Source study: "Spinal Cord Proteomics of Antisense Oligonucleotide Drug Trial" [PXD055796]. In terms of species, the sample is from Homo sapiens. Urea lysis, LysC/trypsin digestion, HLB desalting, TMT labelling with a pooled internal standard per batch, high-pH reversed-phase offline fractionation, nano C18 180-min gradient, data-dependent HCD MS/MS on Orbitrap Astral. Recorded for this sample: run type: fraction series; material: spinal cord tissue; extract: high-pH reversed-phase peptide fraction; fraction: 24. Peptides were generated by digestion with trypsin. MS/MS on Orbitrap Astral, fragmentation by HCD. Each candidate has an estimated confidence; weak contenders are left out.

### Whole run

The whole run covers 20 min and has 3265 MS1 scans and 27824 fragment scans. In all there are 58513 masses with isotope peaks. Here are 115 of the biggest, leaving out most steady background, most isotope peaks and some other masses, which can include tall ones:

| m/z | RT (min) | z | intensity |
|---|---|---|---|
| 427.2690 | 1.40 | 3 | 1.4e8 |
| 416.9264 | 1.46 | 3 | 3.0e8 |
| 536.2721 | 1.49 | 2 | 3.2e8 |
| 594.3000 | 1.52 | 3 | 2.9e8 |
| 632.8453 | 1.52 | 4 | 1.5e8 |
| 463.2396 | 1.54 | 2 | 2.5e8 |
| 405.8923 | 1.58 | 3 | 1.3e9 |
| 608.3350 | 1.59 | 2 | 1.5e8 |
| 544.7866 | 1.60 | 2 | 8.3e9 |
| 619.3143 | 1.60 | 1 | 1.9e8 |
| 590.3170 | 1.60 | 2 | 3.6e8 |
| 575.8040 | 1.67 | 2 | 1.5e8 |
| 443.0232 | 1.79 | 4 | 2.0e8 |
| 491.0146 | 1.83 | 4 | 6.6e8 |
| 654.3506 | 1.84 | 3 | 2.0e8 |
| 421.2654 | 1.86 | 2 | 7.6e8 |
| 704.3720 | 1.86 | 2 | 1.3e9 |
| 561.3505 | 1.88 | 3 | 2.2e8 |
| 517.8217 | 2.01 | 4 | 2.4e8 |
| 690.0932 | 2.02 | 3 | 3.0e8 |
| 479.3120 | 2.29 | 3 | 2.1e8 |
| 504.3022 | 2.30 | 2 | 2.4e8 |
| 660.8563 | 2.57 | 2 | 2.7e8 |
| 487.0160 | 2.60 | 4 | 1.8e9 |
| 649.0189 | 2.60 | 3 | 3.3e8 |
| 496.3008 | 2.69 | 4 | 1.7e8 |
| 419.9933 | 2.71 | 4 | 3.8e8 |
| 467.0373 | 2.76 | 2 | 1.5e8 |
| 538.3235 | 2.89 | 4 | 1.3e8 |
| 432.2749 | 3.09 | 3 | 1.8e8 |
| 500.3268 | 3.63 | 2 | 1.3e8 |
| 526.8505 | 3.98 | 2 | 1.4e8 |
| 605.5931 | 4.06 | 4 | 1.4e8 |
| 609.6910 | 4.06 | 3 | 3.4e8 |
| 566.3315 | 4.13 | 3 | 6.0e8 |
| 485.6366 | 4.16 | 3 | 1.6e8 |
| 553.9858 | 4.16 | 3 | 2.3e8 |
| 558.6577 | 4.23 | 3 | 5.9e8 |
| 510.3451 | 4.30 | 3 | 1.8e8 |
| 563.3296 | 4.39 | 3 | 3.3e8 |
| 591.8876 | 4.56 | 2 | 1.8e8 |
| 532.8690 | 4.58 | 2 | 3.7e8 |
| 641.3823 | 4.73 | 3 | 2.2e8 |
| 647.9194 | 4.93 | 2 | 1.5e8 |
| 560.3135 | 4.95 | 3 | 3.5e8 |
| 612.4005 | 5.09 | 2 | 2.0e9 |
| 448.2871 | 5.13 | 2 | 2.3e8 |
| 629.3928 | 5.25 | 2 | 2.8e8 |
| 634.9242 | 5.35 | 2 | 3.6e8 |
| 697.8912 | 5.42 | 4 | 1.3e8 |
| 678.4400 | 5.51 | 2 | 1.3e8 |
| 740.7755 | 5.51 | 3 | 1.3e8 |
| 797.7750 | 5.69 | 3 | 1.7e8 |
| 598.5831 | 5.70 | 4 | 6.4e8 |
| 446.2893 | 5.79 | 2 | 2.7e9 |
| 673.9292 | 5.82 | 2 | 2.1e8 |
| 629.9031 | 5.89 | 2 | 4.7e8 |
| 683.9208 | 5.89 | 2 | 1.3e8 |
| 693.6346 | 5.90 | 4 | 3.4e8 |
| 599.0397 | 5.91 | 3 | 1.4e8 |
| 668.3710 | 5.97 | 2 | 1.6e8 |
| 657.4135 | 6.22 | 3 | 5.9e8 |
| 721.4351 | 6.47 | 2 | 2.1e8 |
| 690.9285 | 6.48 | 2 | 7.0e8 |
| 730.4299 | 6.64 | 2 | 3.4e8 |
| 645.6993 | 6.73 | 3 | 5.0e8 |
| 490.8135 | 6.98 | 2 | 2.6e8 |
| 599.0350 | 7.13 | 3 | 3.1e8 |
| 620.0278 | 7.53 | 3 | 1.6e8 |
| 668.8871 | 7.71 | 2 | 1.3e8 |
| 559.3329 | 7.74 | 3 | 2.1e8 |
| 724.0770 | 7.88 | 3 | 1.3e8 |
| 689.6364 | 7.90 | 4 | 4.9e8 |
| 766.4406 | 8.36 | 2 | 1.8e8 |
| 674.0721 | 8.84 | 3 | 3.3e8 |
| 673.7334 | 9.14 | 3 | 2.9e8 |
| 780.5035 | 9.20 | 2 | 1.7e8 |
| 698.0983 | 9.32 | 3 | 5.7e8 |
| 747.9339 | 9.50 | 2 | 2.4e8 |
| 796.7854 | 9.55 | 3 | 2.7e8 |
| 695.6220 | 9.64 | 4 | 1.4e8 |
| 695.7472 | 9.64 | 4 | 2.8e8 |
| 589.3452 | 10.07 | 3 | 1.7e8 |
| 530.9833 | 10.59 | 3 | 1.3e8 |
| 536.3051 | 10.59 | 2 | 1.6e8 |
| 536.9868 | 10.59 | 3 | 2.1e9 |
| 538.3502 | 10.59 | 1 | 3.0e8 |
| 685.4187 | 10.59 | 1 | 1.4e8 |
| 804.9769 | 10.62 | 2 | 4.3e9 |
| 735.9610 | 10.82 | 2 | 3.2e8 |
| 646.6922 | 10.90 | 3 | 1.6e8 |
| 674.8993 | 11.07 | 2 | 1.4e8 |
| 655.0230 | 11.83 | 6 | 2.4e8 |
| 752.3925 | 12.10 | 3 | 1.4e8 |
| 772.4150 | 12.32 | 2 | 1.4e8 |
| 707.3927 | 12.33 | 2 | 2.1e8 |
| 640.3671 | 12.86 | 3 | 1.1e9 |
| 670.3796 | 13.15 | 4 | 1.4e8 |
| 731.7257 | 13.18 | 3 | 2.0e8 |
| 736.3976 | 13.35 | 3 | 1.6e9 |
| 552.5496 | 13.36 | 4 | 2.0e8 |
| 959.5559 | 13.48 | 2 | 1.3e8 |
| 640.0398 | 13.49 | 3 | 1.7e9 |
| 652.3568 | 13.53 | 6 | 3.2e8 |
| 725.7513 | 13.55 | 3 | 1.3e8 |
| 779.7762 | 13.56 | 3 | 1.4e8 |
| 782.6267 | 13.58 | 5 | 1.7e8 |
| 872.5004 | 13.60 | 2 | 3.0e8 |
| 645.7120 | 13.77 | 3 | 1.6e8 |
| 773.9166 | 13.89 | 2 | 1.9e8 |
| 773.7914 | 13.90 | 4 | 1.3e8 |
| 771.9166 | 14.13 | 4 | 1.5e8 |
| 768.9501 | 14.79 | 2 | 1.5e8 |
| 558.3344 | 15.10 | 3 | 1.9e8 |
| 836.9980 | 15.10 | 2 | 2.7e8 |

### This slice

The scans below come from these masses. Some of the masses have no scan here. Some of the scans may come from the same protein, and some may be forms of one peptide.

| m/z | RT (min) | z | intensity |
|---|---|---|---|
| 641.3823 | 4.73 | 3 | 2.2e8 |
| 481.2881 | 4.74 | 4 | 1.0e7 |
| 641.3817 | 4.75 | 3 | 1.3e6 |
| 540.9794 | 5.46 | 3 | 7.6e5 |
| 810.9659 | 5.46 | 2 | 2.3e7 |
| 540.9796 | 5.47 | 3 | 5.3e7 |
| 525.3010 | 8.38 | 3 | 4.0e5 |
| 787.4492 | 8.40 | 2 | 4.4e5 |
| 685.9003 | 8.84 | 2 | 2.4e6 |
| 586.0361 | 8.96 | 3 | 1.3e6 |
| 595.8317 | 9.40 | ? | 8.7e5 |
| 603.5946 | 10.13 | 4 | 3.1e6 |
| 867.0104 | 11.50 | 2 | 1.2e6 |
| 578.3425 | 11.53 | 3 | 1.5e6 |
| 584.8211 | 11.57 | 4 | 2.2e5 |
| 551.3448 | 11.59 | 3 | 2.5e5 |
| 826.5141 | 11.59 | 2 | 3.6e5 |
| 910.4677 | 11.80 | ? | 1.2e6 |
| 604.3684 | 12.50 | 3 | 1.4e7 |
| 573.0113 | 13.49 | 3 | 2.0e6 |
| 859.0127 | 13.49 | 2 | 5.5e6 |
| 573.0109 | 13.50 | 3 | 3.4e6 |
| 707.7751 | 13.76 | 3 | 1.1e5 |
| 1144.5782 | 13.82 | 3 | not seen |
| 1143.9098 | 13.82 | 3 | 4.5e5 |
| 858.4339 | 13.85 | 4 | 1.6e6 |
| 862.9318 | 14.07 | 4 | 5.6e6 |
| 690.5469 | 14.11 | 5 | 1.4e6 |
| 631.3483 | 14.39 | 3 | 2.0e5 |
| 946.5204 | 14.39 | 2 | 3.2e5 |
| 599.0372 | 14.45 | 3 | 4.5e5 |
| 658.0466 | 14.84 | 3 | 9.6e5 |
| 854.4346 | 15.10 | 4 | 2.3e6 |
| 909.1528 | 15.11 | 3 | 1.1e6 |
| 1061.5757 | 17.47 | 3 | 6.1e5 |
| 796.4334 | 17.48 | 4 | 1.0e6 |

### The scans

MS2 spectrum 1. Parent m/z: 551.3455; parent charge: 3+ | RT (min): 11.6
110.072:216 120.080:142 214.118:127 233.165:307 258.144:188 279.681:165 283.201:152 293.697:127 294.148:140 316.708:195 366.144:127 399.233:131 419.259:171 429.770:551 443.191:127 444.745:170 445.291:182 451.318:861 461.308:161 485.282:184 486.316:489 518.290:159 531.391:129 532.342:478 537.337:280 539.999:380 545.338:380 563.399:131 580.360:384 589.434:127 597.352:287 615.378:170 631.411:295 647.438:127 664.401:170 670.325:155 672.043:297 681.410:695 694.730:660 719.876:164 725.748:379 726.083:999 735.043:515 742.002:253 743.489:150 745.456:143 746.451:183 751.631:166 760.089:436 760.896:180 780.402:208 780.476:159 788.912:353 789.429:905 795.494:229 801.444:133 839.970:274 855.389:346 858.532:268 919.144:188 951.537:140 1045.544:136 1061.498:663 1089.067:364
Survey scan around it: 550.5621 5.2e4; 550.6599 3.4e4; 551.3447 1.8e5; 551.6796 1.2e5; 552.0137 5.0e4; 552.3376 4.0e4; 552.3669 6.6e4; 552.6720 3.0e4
Annotated peaks: y1 (451.318), y2 (580.360), y3 (681.410), b1 (419.259), b2 (532.342), b3 (631.411), b4 (745.456), b5 (858.532), y5-H2O++ (445.291), parent-H2O+++ (545.338)
Call: [TMTpro]-NIVNLLTEK[TMTpro] (99%)
Protein: ATP-binding cassette sub-family B member 6 (ABCB6, Q9NP58)

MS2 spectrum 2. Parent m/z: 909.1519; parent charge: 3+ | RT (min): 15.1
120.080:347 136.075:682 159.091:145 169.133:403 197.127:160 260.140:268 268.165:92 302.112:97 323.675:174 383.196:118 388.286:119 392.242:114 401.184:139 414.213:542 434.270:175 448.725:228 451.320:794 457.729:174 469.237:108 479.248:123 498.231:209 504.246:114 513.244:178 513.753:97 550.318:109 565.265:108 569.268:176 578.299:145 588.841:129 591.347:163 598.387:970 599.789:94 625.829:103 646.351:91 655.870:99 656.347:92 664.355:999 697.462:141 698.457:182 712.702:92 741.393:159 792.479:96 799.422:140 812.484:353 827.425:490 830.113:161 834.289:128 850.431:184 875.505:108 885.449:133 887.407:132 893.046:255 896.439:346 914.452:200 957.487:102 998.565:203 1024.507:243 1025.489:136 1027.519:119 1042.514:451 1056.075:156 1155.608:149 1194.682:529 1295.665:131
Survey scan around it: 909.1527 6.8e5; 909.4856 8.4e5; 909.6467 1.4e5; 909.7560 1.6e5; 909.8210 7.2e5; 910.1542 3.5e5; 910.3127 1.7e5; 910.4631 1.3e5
Annotated peaks: y1 (451.320), y2 (598.387), y3 (697.462), y4 (812.484), y5 (998.565), y7 (1194.682), b1 (392.242), b3 (550.318), b4 (664.355), b5 (827.425), b6 (914.452), b7 (1042.514), b8 (1155.608), y7-H2O++ (588.841), b4-H2O (646.351), b6-H2O (896.439), b7-H2O (1024.507), b7-NH3 (1025.489), b10-H2O (1295.665), int. PV-CO (169.133), int. PV (197.127), int. APV (268.165), int. WD (302.112), int. VWD (401.184), imm(F) (120.080), imm(Y) (136.075), imm(W) (159.091)
Call: [TMTpro]-SASNYSQLGTFAPVWDVFK[TMTpro] (99%)
Protein: F-BAR domain only protein 2 (FCHO2, Q0JRZ9)

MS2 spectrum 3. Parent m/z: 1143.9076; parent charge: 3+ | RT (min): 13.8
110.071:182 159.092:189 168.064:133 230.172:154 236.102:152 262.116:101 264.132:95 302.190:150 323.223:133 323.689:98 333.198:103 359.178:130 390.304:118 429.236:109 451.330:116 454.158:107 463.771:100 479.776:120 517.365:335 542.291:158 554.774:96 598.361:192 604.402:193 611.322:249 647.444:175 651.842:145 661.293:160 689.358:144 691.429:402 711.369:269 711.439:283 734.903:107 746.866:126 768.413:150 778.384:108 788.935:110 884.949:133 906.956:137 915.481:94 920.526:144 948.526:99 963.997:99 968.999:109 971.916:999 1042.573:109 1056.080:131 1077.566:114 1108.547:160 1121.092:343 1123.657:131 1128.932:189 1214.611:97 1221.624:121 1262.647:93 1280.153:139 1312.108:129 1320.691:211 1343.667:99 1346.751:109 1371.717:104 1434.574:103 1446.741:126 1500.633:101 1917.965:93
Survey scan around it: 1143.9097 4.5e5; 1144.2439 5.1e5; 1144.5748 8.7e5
Annotated peaks: y2 (598.361), y3 (711.439), b2 (517.365), b3 (604.402), b4 (691.429), b6 (948.526), b7 (1108.547), b8 (1221.624), b9 (1320.691), y3-CH4SO (647.444), a1 (390.304), imm(W) (159.092)
Call: [TMTpro]-LVSSPC[Carbamidomethyl]C[Carbamidomethyl]IVTSTYGWTAN[Deamidated]MERIM[Oxidation]K[TMTpro] (80%); else something else (20%)
Protein: Heat shock protein HSP 90-beta (HSP90AB1, P08238), if the peptide is right

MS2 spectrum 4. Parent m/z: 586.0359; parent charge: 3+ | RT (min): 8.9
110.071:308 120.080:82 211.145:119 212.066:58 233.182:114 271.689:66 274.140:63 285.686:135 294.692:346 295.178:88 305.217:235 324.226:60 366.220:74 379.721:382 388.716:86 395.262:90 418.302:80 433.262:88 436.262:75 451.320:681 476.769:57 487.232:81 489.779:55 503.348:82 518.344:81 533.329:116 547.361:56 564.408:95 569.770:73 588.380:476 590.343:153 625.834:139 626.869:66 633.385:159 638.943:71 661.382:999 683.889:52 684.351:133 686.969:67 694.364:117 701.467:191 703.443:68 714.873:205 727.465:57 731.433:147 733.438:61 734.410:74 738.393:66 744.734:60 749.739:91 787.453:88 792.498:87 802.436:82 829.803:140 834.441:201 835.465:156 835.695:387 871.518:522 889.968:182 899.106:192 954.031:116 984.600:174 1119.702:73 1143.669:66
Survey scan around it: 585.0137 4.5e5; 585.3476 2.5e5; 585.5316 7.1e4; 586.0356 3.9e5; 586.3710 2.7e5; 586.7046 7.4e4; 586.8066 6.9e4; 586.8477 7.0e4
Annotated peaks: y1 (451.320), y2 (588.380), y2++ (294.692), y3 (701.467), b1 (418.302), b2 (533.329), b3 (590.343), b4 (661.382), b6 (871.518), b7 (984.600), a4 (633.385), int. PL (211.145), int. PLI (324.226), imm(H) (110.071)
Call: [TMTpro]-LDGAPLIAIHK[TMTpro] (99%)
Protein: Haloacid dehalogenase-like hydrolase domain-containing protein 2 (HDHD2, Q9H0R4)

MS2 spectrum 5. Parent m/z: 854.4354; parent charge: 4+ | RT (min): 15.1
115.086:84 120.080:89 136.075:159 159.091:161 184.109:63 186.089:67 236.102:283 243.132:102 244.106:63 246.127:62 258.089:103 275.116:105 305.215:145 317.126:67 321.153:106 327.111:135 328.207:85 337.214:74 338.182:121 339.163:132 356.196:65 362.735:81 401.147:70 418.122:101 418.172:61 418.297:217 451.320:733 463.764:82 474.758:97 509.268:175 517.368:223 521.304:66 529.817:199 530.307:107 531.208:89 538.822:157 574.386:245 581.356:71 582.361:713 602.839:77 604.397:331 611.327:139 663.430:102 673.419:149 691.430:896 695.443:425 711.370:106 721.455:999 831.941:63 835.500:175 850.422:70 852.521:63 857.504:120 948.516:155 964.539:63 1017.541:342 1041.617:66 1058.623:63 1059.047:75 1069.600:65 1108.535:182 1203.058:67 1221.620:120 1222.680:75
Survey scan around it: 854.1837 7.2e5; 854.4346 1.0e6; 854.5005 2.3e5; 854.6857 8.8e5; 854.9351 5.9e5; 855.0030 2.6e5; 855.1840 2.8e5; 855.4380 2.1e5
Annotated peaks: y1 (451.320), y2 (582.361), y3 (695.443), b1 (418.297), b2 (517.368), b3 (604.397), b4 (691.430), b6 (948.516), b7 (1108.535), b8 (1221.620), b4-H2O (673.419), int. GW (244.106), int. PC[Carbamidomethyl] (258.089), int. PC[Carbamidomethyl]C[Carbamidomethyl] (418.122), int. PC[Carbamidomethyl]C[Carbamidomethyl]I (531.208), imm(Y) (136.075), imm(W) (159.091), intact tag (305.215)
Call: [TMTpro]-LVSSPC[Carbamidomethyl]C[Carbamidomethyl]IVTSTYGWTAN[Deamidated]MERIMK[TMTpro] picked at isotope +1 (85%); else [TMTpro]-LVSSPC[Carbamidomethyl]C[Carbamidomethyl]IVTSTYGWTANMERIMK[TMTpro] picked at isotope +2 (5%)
A deamidated peptide is hard to tell from a heavier isotope of the unmodified one.
Protein: Heat shock protein HSP 90-beta (HSP90AB1, P08238)

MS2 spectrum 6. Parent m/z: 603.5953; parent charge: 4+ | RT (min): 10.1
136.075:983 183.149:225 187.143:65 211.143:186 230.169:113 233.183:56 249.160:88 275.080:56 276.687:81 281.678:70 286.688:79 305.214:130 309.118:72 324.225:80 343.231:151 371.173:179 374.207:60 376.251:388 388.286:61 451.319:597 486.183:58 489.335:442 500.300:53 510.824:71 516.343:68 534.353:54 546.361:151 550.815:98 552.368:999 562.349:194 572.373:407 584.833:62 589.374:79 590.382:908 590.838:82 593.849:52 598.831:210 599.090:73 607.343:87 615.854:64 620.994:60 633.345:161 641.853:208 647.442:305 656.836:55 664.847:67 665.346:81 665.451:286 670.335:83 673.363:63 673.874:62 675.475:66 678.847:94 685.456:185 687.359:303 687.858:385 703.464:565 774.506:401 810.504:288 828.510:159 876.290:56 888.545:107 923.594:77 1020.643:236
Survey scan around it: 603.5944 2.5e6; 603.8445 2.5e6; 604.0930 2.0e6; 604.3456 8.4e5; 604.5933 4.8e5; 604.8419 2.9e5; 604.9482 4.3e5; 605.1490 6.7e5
Annotated peaks: -
Call: unidentified

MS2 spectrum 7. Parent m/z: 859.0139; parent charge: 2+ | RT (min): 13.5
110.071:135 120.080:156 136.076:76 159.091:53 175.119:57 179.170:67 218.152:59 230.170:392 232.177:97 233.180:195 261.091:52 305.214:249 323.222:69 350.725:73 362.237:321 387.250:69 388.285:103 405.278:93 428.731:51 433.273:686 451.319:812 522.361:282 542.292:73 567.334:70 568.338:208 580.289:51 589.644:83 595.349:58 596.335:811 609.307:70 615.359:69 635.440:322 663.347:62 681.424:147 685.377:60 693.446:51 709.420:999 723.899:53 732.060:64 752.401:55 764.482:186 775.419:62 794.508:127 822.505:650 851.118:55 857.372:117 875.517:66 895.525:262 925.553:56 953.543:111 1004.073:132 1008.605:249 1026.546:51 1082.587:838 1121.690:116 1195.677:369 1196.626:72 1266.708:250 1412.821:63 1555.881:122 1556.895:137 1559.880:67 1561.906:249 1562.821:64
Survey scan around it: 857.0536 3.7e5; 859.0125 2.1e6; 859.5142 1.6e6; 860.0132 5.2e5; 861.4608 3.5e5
Annotated peaks: y1 (451.319), y2 (522.361), y3 (635.440), y4 (764.482), y5 (895.525), y6 (1008.605), y7 (1121.690), b1 (362.237), b2 (433.273), b3 (596.335), b4 (709.420), b5 (822.505), b6 (953.543), b7 (1082.587), b8 (1195.677), b9 (1266.708), a2 (405.278), a3 (568.338), a4 (681.424), a5 (794.508), a6 (925.553), int. ME (261.091), imm(Y) (136.076), intact tag (305.214)
Call: [TMTpro]-GAYLLMELAK[TMTpro] (99%)
Protein: Monoglyceride lipase (MGLL, Q99685)

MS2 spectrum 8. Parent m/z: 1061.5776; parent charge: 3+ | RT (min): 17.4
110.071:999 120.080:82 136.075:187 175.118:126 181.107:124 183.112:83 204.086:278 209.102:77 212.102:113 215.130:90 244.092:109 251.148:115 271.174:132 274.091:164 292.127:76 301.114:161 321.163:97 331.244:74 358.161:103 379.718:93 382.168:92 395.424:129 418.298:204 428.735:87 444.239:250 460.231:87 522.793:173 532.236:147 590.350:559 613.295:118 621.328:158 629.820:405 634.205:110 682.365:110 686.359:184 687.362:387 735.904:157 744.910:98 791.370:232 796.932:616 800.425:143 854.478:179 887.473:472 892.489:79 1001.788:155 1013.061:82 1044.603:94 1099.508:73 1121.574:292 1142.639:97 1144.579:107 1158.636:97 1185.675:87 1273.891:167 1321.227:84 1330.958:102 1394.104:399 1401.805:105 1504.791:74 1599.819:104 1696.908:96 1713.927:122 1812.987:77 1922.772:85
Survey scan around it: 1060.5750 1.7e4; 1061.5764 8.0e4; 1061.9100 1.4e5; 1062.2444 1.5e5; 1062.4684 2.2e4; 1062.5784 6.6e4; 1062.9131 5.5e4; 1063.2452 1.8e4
Annotated peaks: y1 (175.118), y9 (1044.603), y9++ (522.793), y10 (1158.636), b1 (418.298), b3 (590.350), b6 (887.473), b8 (1121.574), b9++ (629.820), b10++ (686.359), b11++ (735.904), b16++ (1013.061), b25++ (1504.791), y2-NH3 (271.174), int. NGE (301.114), int. PAEYA (532.236), imm(H) (110.071), imm(F) (120.080), imm(Y) (136.075)
Call: [TMTpro]-LGDPAEYAHLVQAIIENPFLNGEVIR (90%)
Protein: 3-hydroxyacyl-CoA dehydrogenase type-2 (HSD17B10, Q99714)

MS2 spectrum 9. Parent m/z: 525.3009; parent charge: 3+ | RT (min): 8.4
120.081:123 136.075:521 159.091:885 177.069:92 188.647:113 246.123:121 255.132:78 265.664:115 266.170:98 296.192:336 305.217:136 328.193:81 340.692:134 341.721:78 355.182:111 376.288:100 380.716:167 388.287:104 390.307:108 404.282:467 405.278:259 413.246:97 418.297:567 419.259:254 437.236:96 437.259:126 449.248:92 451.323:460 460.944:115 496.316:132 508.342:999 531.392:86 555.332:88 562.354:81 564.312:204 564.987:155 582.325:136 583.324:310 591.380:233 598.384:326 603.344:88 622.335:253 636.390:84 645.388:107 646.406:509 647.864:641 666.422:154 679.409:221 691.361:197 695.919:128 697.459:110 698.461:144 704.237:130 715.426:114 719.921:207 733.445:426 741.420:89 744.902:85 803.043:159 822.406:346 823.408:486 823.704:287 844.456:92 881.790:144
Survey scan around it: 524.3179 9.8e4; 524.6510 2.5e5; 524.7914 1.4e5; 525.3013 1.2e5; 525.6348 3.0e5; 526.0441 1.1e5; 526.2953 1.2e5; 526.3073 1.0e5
Annotated peaks: y1 (451.323), y2 (508.342), y3++ (328.193), b1 (418.297), b2 (531.392), b3 (646.406), b4 (733.445), y3-CH4SO (591.380), y3-CH4SO++ (296.192), b4-H2O (715.426), a1 (390.307), imm(W) (159.091), intact tag (305.217)
Call: [TMTpro]-LIDSWM[Oxidation]GK[TMTpro] (99%)
Protein: ATP-dependent DNA helicase Q1 (RECQL, P46063)

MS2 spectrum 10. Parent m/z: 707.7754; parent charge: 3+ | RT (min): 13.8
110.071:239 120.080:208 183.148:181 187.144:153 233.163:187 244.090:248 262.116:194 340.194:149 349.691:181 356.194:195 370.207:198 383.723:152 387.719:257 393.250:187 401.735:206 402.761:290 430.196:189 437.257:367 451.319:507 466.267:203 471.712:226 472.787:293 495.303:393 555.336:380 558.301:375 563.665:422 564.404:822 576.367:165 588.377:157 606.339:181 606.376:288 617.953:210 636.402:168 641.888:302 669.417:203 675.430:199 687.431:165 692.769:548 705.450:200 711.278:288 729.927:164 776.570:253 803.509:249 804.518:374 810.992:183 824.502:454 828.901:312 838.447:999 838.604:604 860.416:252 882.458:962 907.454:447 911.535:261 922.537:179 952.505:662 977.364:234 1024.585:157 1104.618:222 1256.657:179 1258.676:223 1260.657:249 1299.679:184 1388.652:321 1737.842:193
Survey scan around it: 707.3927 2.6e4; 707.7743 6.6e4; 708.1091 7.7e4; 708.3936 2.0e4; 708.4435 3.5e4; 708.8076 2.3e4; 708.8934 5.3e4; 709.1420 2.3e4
Annotated peaks: y1 (451.319), y2 (564.404), y4 (776.570), b3 (606.376), b4 (705.450), b5 (804.518), b8 (1104.618), b3-H2O (588.377), b4-H2O (687.431)
Call: [TMTpro]-LSTVVNADQILVIK[TMTpro] (99%)
Protein: ATP-binding cassette sub-family B member 6 (ABCB6, Q9NP58)

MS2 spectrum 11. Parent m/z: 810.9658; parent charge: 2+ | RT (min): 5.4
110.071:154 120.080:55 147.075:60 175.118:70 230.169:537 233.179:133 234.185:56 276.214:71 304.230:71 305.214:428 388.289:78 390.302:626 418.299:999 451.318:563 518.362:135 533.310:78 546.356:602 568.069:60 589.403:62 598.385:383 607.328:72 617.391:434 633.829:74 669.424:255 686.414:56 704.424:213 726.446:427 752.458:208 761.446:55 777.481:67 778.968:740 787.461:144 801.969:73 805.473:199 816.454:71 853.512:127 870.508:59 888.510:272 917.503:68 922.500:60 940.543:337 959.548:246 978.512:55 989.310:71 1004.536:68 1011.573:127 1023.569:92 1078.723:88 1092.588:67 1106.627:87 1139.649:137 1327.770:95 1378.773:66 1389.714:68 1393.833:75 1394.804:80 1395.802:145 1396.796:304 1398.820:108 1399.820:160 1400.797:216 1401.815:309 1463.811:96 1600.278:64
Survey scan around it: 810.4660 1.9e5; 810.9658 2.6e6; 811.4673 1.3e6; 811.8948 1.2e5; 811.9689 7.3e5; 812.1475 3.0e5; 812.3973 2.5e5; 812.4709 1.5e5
Annotated peaks: y1 (451.318), y2 (598.385), y3 (669.424), y4 (816.454), y5 (917.503), y6 (1004.536), b1 (418.299), b2 (546.356), b3 (617.391), b4 (704.424), b5 (805.473), y4-CH4SO (752.458), y5-CH4SO (853.512), y6-CH4SO (940.543), y7-CH4SO (1011.573), b4-H2O (686.414), b5-H2O (787.461), b6-CH4SO (888.510), b7-CH4SO (959.548), a1 (390.302), a2 (518.362), a3 (589.403), a5 (777.481), parent-CH4SO++ (778.968), parent-H2O++ (801.969), imm(F) (120.080), intact tag (305.214)
Call: [TMTpro]-IQASTM[Oxidation]AFK[TMTpro] (99%)
Protein: Transgelin-2 (TAGLN2, P37802)

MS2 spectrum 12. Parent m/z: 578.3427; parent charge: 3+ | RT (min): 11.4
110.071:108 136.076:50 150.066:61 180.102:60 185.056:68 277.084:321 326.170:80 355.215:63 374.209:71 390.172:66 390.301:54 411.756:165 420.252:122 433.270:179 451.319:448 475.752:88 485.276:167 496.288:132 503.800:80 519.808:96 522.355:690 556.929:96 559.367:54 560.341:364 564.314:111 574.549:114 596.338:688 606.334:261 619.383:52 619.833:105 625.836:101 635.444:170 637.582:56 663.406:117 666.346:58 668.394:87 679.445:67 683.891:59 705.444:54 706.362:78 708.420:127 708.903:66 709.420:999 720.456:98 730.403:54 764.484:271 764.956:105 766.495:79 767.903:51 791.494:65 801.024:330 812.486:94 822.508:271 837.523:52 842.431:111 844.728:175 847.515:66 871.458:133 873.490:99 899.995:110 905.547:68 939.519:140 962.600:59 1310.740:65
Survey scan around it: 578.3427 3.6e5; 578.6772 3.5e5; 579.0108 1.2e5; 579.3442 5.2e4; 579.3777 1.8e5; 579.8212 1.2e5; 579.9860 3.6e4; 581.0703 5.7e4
Against scan 7, the neutral mass is about 15.99 Da heavier. The peaks in common include that scan's b2, b3, b4, b5, y1, y2, y3 and y4.
Annotated peaks: y1 (451.319), y2 (522.355), y3 (635.444), y4 (764.484), b2 (433.270), b3 (596.338), b4 (709.420), b5 (822.508), y5-CH4SO (847.515), y6-H2O++ (503.800), y7-H2O++ (560.341), b6-CH4SO (905.547), int. M[Oxidation]E (277.084), int. LLM[Oxidation] (374.209), int. LM[Oxidation]E (390.172), imm(Y) (136.076)
Call: [TMTpro]-GAYLLM[Oxidation]ELAK[TMTpro] (99%)
Protein: Monoglyceride lipase (MGLL, Q99685)

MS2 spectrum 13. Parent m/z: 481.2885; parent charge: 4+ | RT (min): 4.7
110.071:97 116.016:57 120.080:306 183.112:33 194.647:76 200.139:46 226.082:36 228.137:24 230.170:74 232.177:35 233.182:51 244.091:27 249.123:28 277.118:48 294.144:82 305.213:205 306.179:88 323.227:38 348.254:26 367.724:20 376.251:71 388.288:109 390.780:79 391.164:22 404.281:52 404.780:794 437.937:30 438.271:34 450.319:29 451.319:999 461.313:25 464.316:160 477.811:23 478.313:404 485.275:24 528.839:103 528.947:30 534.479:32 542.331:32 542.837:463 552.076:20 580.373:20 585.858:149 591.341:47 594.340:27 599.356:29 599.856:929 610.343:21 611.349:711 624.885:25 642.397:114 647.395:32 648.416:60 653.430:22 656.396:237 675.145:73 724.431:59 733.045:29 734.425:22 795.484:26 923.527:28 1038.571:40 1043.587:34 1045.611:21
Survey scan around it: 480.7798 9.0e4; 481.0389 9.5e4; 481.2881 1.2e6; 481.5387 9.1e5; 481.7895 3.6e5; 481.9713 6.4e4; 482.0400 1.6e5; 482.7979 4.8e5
Annotated peaks: y1 (451.319), y2 (611.349), y2++ (306.179), y3 (724.431), b1 (376.251), b2++ (404.780), b3++ (478.313), b4++ (542.837), b5++ (599.856), b6++ (656.396), b5-NH3++ (591.341), b6-H2O++ (647.395), a1 (348.254), int. EN-H2O (226.082), int. EN (244.091), int. FE-CO (249.123), int. FE (277.118), int. K[TMTpro]F (580.373), imm(F) (120.080), intact tag (305.213)
Call: [TMTpro]-AK[TMTpro]FENLC[Carbamidomethyl]K[TMTpro] (99%)
Protein: Heat shock protein HSP 90-beta (HSP90AB1, P08238) (or a close relative)

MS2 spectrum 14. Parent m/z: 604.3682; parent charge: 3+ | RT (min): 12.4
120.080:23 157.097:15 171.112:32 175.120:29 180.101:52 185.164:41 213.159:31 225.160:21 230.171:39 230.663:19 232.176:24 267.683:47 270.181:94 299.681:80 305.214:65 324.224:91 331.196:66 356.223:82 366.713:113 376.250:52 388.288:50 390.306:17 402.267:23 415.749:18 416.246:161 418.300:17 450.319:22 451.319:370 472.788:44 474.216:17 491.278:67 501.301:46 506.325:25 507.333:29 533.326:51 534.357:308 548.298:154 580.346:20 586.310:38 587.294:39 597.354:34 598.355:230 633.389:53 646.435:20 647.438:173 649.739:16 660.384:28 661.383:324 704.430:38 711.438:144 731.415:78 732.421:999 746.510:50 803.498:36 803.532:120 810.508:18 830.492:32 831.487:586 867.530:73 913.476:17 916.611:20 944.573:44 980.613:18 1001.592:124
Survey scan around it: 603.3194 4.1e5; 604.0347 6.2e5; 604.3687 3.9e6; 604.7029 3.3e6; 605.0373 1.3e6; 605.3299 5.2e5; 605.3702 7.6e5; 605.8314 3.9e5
Annotated peaks: y1 (451.319), y2 (598.355), y2++ (299.681), y3 (711.438), y3++ (356.223), y4 (810.508), y5 (867.530), y6 (980.613), b1 (376.250), b2 (491.278), b3 (548.298), b4 (661.383), b5 (732.421), b6 (831.487), b7 (944.573), b8 (1001.592), y2-CH4SO (534.357), y2-H2O (580.346), y2-CH4SO++ (267.683), y3-CH4SO (647.438), y3-CH4SO++ (324.224), y4-CH4SO (746.510), y5-CH4SO (803.532), y6-CH4SO (916.611), a4 (633.389), a6 (803.498), int. GV (157.097), int. GL (171.112), int. VI-CO (185.164), int. VI (213.159), int. VIG (270.181), intact tag (305.214)
Call: [TMTpro]-ADGLAVIGVLM[Oxidation]K[TMTpro] (99%)
Protein: Carbonic anhydrase 1 (CA1, P00915)

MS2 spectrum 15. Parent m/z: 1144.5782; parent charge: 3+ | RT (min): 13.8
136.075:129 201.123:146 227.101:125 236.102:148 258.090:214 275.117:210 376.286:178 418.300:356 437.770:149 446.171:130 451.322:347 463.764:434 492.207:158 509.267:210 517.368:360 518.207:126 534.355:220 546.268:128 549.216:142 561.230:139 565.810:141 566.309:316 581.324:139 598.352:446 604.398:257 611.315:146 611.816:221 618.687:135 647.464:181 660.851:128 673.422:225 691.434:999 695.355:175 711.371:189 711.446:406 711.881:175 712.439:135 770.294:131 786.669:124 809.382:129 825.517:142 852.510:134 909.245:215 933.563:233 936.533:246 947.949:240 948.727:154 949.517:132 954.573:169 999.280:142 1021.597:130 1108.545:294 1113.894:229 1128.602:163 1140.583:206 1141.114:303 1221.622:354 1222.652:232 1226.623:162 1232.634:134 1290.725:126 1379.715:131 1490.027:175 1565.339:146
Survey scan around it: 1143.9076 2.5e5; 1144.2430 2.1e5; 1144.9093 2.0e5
Annotated peaks: y1 (451.322), y2 (598.352), y3 (711.446), b1 (418.300), b2 (517.368), b3 (604.398), b4 (691.434), b7 (1108.545), b8 (1221.622), y2-CH4SO (534.355), y2-NH3 (581.324), b4-H2O (673.422), int. ERIM[Oxidation] (546.268), imm(Y) (136.075)
Call: [TMTpro]-LVSSPC[Carbamidomethyl]C[Carbamidomethyl]IVTSTYGWTAN[Deamidated]MERIM[Oxidation]K[TMTpro] picked at isotope +2 (75%); else [TMTpro]-LVSSPC[Carbamidomethyl]C[Carbamidomethyl]IVTSTYGWTANMERIM[Oxidation]K[TMTpro] picked at isotope +3 (10%)
A deamidated peptide is hard to tell from a heavier isotope of the unmodified one.
Protein: Heat shock protein HSP 90-beta (HSP90AB1, P08238)

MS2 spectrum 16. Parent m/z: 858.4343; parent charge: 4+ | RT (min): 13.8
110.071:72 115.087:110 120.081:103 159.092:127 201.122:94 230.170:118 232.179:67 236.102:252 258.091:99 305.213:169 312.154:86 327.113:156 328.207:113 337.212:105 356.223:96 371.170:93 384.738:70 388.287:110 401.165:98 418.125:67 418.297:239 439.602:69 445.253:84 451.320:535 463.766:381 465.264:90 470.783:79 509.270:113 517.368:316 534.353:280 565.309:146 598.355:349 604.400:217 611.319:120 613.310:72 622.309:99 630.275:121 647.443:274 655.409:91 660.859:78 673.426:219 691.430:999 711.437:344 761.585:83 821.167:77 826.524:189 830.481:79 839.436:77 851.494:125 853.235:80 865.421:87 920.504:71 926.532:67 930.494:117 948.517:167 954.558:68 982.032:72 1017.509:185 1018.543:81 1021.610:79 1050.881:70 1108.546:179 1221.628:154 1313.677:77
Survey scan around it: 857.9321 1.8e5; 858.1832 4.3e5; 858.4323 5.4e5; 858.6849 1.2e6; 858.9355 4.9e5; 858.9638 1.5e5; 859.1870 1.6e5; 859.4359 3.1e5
Annotated peaks: y1 (451.320), y2 (598.355), y3 (711.437), y3++ (356.223), y8 (1313.677), b1 (418.297), b2 (517.368), b3 (604.400), b4 (691.430), b6 (948.517), b7 (1108.546), b8 (1221.628), y2-CH4SO (534.353), y3-CH4SO (647.443), y7-NH3++ (613.310), b4-H2O (673.426), b6-H2O (930.494), int. VT (201.122), int. PC[Carbamidomethyl] (258.091), int. PC[Carbamidomethyl]C[Carbamidomethyl]IV (630.275), imm(W) (159.092), intact tag (305.213)
Call: [TMTpro]-LVSSPC[Carbamidomethyl]C[Carbamidomethyl]IVTSTYGWTAN[Deamidated]MERIM[Oxidation]K[TMTpro] picked at isotope +1 (90%)
Protein: Heat shock protein HSP 90-beta (HSP90AB1, P08238)

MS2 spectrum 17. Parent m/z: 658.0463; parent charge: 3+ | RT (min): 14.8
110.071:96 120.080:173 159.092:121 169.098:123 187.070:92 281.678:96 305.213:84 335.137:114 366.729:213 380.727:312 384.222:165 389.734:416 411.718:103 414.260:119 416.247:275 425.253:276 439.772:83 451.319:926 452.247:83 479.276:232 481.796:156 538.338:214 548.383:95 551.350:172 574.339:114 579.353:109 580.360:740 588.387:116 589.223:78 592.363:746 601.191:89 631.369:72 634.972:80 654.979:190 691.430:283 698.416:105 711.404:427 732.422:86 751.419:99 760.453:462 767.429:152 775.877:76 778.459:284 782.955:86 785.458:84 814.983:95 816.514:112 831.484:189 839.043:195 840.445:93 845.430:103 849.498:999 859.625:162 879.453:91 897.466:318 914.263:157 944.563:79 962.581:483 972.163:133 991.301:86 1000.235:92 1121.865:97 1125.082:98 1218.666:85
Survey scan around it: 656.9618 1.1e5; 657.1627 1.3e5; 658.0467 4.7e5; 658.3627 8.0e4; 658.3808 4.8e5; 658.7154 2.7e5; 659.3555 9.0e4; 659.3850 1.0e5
Annotated peaks: y1 (451.319), y2 (580.360), y3 (711.404), y4 (840.445), y5 (897.466), b2 (479.276), b3 (592.363), b4 (691.430), b5 (778.459), b6 (849.498), b7 (962.581), y2-H2O++ (281.678), y4-H2O++ (411.718), y5-H2O (879.453), b5-H2O (760.453), b6-H2O (831.484), b7-H2O (944.563), int. GE (187.070), intact tag (305.213)
Call: [TMTpro]-SSLVSALLGEMEK[TMTpro] (99%)
Protein: ATP-binding cassette sub-family C member 3 (ABCC3, O15438)

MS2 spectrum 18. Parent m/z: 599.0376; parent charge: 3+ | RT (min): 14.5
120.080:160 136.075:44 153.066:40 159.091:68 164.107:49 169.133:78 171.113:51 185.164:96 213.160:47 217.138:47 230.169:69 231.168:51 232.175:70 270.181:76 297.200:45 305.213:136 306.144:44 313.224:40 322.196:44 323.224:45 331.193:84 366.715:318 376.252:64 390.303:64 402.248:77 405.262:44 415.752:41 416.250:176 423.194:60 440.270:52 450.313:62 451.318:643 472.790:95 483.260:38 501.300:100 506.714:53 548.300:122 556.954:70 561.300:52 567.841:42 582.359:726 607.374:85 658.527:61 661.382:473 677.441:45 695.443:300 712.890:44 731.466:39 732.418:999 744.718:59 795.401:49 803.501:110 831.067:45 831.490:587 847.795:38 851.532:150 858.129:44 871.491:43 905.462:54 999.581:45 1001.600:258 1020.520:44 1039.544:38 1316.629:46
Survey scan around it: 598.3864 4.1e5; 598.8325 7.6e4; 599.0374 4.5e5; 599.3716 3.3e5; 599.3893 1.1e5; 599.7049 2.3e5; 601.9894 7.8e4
Compared with scan 14, the neutral mass is about 15.99 Da lighter. Recurring here: that scan's b1, b3, b4, b5, b6, b8 and y1. Shifted by that mass: scan 14's y2 to 582.359, y3 to 695.443, y5 to 851.532.
Annotated peaks: y1 (451.318), y2 (582.359), y3 (695.443), y5 (851.532), b1 (376.252), b3 (548.300), b4 (661.382), b5 (732.418), b6 (831.490), b8 (1001.600), int. GL (171.113), int. VI-CO (185.164), int. VI (213.160), int. VIG (270.181), intact tag (305.213)
Call: [TMTpro]-ADGLAVIGVLMK[TMTpro] (99%)
Protein: Carbonic anhydrase 1 (CA1, P00915)

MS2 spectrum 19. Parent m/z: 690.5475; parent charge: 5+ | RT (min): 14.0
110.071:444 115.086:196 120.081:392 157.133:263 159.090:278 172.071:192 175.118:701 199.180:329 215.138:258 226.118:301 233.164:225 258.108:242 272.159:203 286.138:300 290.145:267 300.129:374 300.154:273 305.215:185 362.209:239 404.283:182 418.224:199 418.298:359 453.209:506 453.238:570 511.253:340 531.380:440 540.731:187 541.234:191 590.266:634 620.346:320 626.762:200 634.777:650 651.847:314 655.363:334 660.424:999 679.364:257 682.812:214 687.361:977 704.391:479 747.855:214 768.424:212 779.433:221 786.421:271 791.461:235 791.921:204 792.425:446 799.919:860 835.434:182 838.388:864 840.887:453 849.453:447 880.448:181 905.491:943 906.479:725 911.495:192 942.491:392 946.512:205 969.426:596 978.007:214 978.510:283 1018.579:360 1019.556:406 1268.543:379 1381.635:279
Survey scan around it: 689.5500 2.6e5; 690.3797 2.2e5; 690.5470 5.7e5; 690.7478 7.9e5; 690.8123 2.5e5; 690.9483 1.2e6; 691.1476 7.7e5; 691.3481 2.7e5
Annotated peaks: y1 (175.118), y2 (290.145), y3 (453.209), y4 (590.266), y6 (838.388), y7 (969.426), y10 (1268.543), y10++ (634.777), y11 (1381.635), y12++ (747.855), y14++ (840.887), b1 (418.298), b2 (531.380), b3 (660.424), b4 (791.461), b5 (905.491), b6 (1018.579), b8++ (651.847), b9++ (687.361), b11++ (799.919), b12++ (849.453), b14++ (942.491), b15++ (978.007), y8-NH3++ (540.731), y11-NH3++ (682.812), int. GN (172.071), int. PQ (226.118), int. ADA (258.108), int. VAD (286.138), int. GNQ (300.129), int. DAI (300.154), int. PQVAD (511.253), imm(H) (110.071), imm(F) (120.081), intact tag (305.215), y8-NH3++ isotope (541.234), b15++ isotope (978.510)
Call: [TMTpro]-LLEMNLM[Oxidation]HAPQVADAILGNQMFTHYDR (99%)
Protein: Clathrin heavy chain 1 (CLTC, Q00610)

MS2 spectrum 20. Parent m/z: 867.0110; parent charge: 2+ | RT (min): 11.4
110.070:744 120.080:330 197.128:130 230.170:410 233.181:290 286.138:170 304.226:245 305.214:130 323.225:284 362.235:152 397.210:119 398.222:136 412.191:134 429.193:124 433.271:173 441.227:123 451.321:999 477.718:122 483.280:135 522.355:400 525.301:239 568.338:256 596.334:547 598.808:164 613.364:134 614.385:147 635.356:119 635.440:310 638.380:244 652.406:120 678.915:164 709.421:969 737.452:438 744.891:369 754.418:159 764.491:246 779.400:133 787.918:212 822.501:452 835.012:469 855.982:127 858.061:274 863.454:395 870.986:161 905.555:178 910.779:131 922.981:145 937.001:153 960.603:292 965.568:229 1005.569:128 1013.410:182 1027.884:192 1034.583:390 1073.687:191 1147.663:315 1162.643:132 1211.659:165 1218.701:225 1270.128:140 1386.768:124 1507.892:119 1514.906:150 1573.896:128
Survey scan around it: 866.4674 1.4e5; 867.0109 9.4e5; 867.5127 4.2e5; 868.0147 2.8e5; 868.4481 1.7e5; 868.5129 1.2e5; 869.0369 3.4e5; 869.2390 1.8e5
Same neutral mass as scan 12, in a different charge state and at about the same time. Recurring here: that scan's b2, b3, b4, b5, y1, y2, y3 and y4.
Annotated peaks: y1 (451.321), y2 (522.355), y3 (635.440), y4 (764.491), b1 (362.235), b2 (433.271), b3 (596.334), b4 (709.421), b5 (822.501), b8 (1211.659), y6-CH4SO (960.603), y7-CH4SO (1073.687), b7-CH4SO (1034.583), b8-CH4SO (1147.663), b9-CH4SO (1218.701), a3 (568.338), parent-CH4SO++ (835.012), intact tag (305.214)
Call: [TMTpro]-GAYLLM[Oxidation]ELAK[TMTpro] (99%)
Protein: Monoglyceride lipase (MGLL, Q99685)

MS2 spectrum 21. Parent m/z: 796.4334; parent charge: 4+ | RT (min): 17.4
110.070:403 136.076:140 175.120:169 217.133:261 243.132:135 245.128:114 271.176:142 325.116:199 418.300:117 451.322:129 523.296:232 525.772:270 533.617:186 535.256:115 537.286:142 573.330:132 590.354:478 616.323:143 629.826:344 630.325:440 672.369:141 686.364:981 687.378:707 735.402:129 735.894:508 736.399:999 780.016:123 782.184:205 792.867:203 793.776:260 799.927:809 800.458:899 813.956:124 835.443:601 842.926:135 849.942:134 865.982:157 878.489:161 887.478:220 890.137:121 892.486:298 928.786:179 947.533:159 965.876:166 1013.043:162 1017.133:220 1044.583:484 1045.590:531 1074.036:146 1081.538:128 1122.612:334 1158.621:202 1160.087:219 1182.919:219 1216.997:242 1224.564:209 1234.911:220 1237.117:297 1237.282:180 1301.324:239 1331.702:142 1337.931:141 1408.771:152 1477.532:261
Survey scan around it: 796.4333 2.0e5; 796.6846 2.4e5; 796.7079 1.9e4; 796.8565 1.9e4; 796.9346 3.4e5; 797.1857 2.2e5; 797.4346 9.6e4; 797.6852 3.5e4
Same neutral mass as scan 8, in a different charge state and at about the same time. The peaks in common include that scan's b6, b9++, b10++, b11++, b16++, y1, y9 and y10.
Annotated peaks: y1 (175.120), y5 (573.330), y6 (687.378), y7 (800.458), y8 (947.533), y9 (1044.583), y10 (1158.621), b1 (418.300), b3 (590.354), b6 (887.478), b9++ (629.826), b10++ (686.364), b11++ (735.894), b12++ (799.927), b13++ (835.443), b16++ (1013.043), y2-NH3 (271.176), int. PF-CO (217.133), int. IE (243.132), int. PF (245.128), imm(H) (110.070), imm(Y) (136.076), b9++ isotope (630.325), y9 isotope (1045.590)
Call: [TMTpro]-LGDPAEYAHLVQAIIENPFLNGEVIR (99%)
Protein: 3-hydroxyacyl-CoA dehydrogenase type-2 (HSD17B10, Q99714)

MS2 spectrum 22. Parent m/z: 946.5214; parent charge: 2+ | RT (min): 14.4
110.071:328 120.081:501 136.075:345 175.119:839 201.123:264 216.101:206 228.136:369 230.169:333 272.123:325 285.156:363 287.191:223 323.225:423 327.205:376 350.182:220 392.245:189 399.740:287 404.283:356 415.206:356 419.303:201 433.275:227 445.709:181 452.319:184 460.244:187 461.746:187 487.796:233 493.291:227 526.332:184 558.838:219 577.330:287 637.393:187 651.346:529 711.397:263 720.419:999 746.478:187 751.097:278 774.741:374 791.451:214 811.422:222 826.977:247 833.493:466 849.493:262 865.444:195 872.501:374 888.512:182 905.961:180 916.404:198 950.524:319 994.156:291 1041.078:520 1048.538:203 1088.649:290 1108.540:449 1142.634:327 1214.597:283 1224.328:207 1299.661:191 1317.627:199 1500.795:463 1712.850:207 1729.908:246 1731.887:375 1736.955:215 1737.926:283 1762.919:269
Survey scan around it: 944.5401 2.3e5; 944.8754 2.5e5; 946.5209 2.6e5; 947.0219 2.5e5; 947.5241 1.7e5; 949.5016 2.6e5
Annotated peaks: y1 (175.119), y9 (1142.634), y12 (1500.795), b1 (392.245), b3 (651.346), b5 (849.493), y3-NH3 (415.206)
Call: [TMTpro]-SQMVVQQLLEAWR (90%)
Protein: ATP-binding cassette sub-family C member 3 (ABCC3, O15438)

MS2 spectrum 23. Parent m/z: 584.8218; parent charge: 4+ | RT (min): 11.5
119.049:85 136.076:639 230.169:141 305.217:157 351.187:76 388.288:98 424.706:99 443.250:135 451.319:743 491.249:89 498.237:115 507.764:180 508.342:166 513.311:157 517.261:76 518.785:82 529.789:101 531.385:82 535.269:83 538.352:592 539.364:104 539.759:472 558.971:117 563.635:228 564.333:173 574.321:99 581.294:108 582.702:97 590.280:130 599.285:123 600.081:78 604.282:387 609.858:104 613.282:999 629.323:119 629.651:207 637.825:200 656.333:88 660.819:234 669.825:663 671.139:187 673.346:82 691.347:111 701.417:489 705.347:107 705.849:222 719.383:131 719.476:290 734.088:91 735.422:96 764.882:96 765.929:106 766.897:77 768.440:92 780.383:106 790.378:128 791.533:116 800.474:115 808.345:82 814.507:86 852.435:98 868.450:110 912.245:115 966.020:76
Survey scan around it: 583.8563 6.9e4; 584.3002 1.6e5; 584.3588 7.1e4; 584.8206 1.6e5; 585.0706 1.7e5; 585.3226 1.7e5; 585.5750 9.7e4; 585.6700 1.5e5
Annotated peaks: y1 (451.319), y2 (538.352), y3 (701.417), y4 (814.507), b2 (513.311), b4++ (351.187), b5++ (424.706), b6++ (498.237), b8++ (613.282), b9++ (669.825), b10++ (705.347), b7-H2O++ (539.759), b8-H2O++ (604.282), b9-H2O++ (660.819), int. FTEL (491.249), imm(Y) (136.076), intact tag (305.217)
Call: [TMTpro]-AHMGM[Oxidation]FTELAILYSK[TMTpro] (80%); else [TMTpro]-AHM[Oxidation]GMFTELAILYSK[TMTpro] (20%)
These differ only in where the modification sits.
Protein: Clathrin heavy chain 1 (CLTC, Q00610) (or a close relative)

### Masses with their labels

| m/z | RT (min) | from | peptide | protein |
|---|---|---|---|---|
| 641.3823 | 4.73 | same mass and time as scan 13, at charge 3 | [TMTpro]-AK[TMTpro]FENLC[Carbamidomethyl]K[TMTpro] | HSP90AB1 (or a close relative) |
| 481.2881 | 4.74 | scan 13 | [TMTpro]-AK[TMTpro]FENLC[Carbamidomethyl]K[TMTpro] | HSP90AB1 (or a close relative) |
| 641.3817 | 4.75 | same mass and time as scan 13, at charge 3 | [TMTpro]-AK[TMTpro]FENLC[Carbamidomethyl]K[TMTpro] | HSP90AB1 (or a close relative) |
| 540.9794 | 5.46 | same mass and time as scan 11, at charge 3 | [TMTpro]-IQASTM[Oxidation]AFK[TMTpro] | TAGLN2 |
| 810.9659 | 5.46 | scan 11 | [TMTpro]-IQASTM[Oxidation]AFK[TMTpro] | TAGLN2 |
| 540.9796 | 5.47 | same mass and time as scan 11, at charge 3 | [TMTpro]-IQASTM[Oxidation]AFK[TMTpro] | TAGLN2 |
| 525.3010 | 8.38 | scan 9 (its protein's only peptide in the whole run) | [TMTpro]-LIDSWM[Oxidation]GK[TMTpro] | RECQL (rests on one peptide) |
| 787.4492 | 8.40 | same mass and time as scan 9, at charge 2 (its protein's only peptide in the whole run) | [TMTpro]-LIDSWM[Oxidation]GK[TMTpro] | RECQL (rests on one peptide) |
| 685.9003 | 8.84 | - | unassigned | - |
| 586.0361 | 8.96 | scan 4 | [TMTpro]-LDGAPLIAIHK[TMTpro] | HDHD2 |
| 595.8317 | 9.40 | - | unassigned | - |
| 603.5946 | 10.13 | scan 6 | unassigned | - |
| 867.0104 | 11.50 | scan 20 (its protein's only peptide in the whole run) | [TMTpro]-GAYLLM[Oxidation]ELAK[TMTpro] | MGLL (rests on one peptide) |
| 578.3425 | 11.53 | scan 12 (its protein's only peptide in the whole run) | [TMTpro]-GAYLLM[Oxidation]ELAK[TMTpro] | MGLL (rests on one peptide) |
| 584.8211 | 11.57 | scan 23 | [TMTpro]-AHMGM[Oxidation]FTELAILYSK[TMTpro] (site uncertain) | CLTC (or a close relative) |
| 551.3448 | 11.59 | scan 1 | [TMTpro]-NIVNLLTEK[TMTpro] | ABCB6 |
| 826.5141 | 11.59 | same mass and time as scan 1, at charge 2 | [TMTpro]-NIVNLLTEK[TMTpro] | ABCB6 |
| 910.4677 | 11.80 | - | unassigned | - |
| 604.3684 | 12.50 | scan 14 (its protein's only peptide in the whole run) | [TMTpro]-ADGLAVIGVLM[Oxidation]K[TMTpro] | CA1 (rests on one peptide) |
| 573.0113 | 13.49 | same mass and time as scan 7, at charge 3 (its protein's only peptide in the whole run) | [TMTpro]-GAYLLMELAK[TMTpro] | MGLL (rests on one peptide) |
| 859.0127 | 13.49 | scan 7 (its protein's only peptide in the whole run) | [TMTpro]-GAYLLMELAK[TMTpro] | MGLL (rests on one peptide) |
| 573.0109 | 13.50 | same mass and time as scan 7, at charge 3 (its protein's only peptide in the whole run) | [TMTpro]-GAYLLMELAK[TMTpro] | MGLL (rests on one peptide) |
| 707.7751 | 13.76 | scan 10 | [TMTpro]-LSTVVNADQILVIK[TMTpro] | ABCB6 |
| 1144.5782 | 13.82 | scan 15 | [TMTpro]-LVSSPC[Carbamidomethyl]C[Carbamidomethyl]IVTSTYGWTAN[Deamidated]MERIM[Oxidation]K[TMTpro] picked at isotope +2 (uncertain) | HSP90AB1 |
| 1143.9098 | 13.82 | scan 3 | [TMTpro]-LVSSPC[Carbamidomethyl]C[Carbamidomethyl]IVTSTYGWTAN[Deamidated]MERIM[Oxidation]K[TMTpro] (uncertain) | HSP90AB1, if the peptide is right |
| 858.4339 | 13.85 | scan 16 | [TMTpro]-LVSSPC[Carbamidomethyl]C[Carbamidomethyl]IVTSTYGWTAN[Deamidated]MERIM[Oxidation]K[TMTpro] picked at isotope +1 | HSP90AB1 |
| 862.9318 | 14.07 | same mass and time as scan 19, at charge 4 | [TMTpro]-LLEMNLM[Oxidation]HAPQVADAILGNQMFTHYDR | CLTC |
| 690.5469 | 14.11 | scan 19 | [TMTpro]-LLEMNLM[Oxidation]HAPQVADAILGNQMFTHYDR | CLTC |
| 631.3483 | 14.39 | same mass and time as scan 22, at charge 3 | [TMTpro]-SQMVVQQLLEAWR | ABCC3 |
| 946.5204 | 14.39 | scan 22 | [TMTpro]-SQMVVQQLLEAWR | ABCC3 |
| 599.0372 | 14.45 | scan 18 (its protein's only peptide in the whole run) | [TMTpro]-ADGLAVIGVLMK[TMTpro] | CA1 (rests on one peptide) |
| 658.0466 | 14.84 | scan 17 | [TMTpro]-SSLVSALLGEMEK[TMTpro] | ABCC3 |
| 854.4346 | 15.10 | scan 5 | [TMTpro]-LVSSPC[Carbamidomethyl]C[Carbamidomethyl]IVTSTYGWTAN[Deamidated]MERIMK[TMTpro] picked at isotope +1 | HSP90AB1 |
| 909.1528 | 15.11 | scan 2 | [TMTpro]-SASNYSQLGTFAPVWDVFK[TMTpro] | FCHO2 |
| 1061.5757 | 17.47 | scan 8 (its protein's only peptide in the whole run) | [TMTpro]-LGDPAEYAHLVQAIIENPFLNGEVIR | HSD17B10 (rests on one peptide) |
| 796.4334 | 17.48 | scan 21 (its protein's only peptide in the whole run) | [TMTpro]-LGDPAEYAHLVQAIIENPFLNGEVIR | HSD17B10 (rests on one peptide) |

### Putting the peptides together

- Scans 1 and 10: 2 peptides of ATP-binding cassette sub-family B member 6 (ABCB6, Q9NP58). These scans cover residues 288-296 and 785-798 of its 842 residues.
- Scans 5, 13, 15 and 16: 2 peptides of Heat shock protein HSP 90-beta (HSP90AB1, P08238). These scans cover residues 558-565 and 584-607 of its 724 residues. 1 of the peptides could also come from a close relative. Scan 3 may belong here too.
- Scans 17 and 22: 2 peptides of ATP-binding cassette sub-family C member 3 (ABCC3, O15438). These scans cover residues 249-261 and 668-680 of its 1527 residues.
- Scans 19 and 23: 2 peptides of Clathrin heavy chain 1 (CLTC, Q00610). These scans cover residues 584-610 and 1312-1326 of its 1675 residues. 1 of the peptides could also come from a close relative.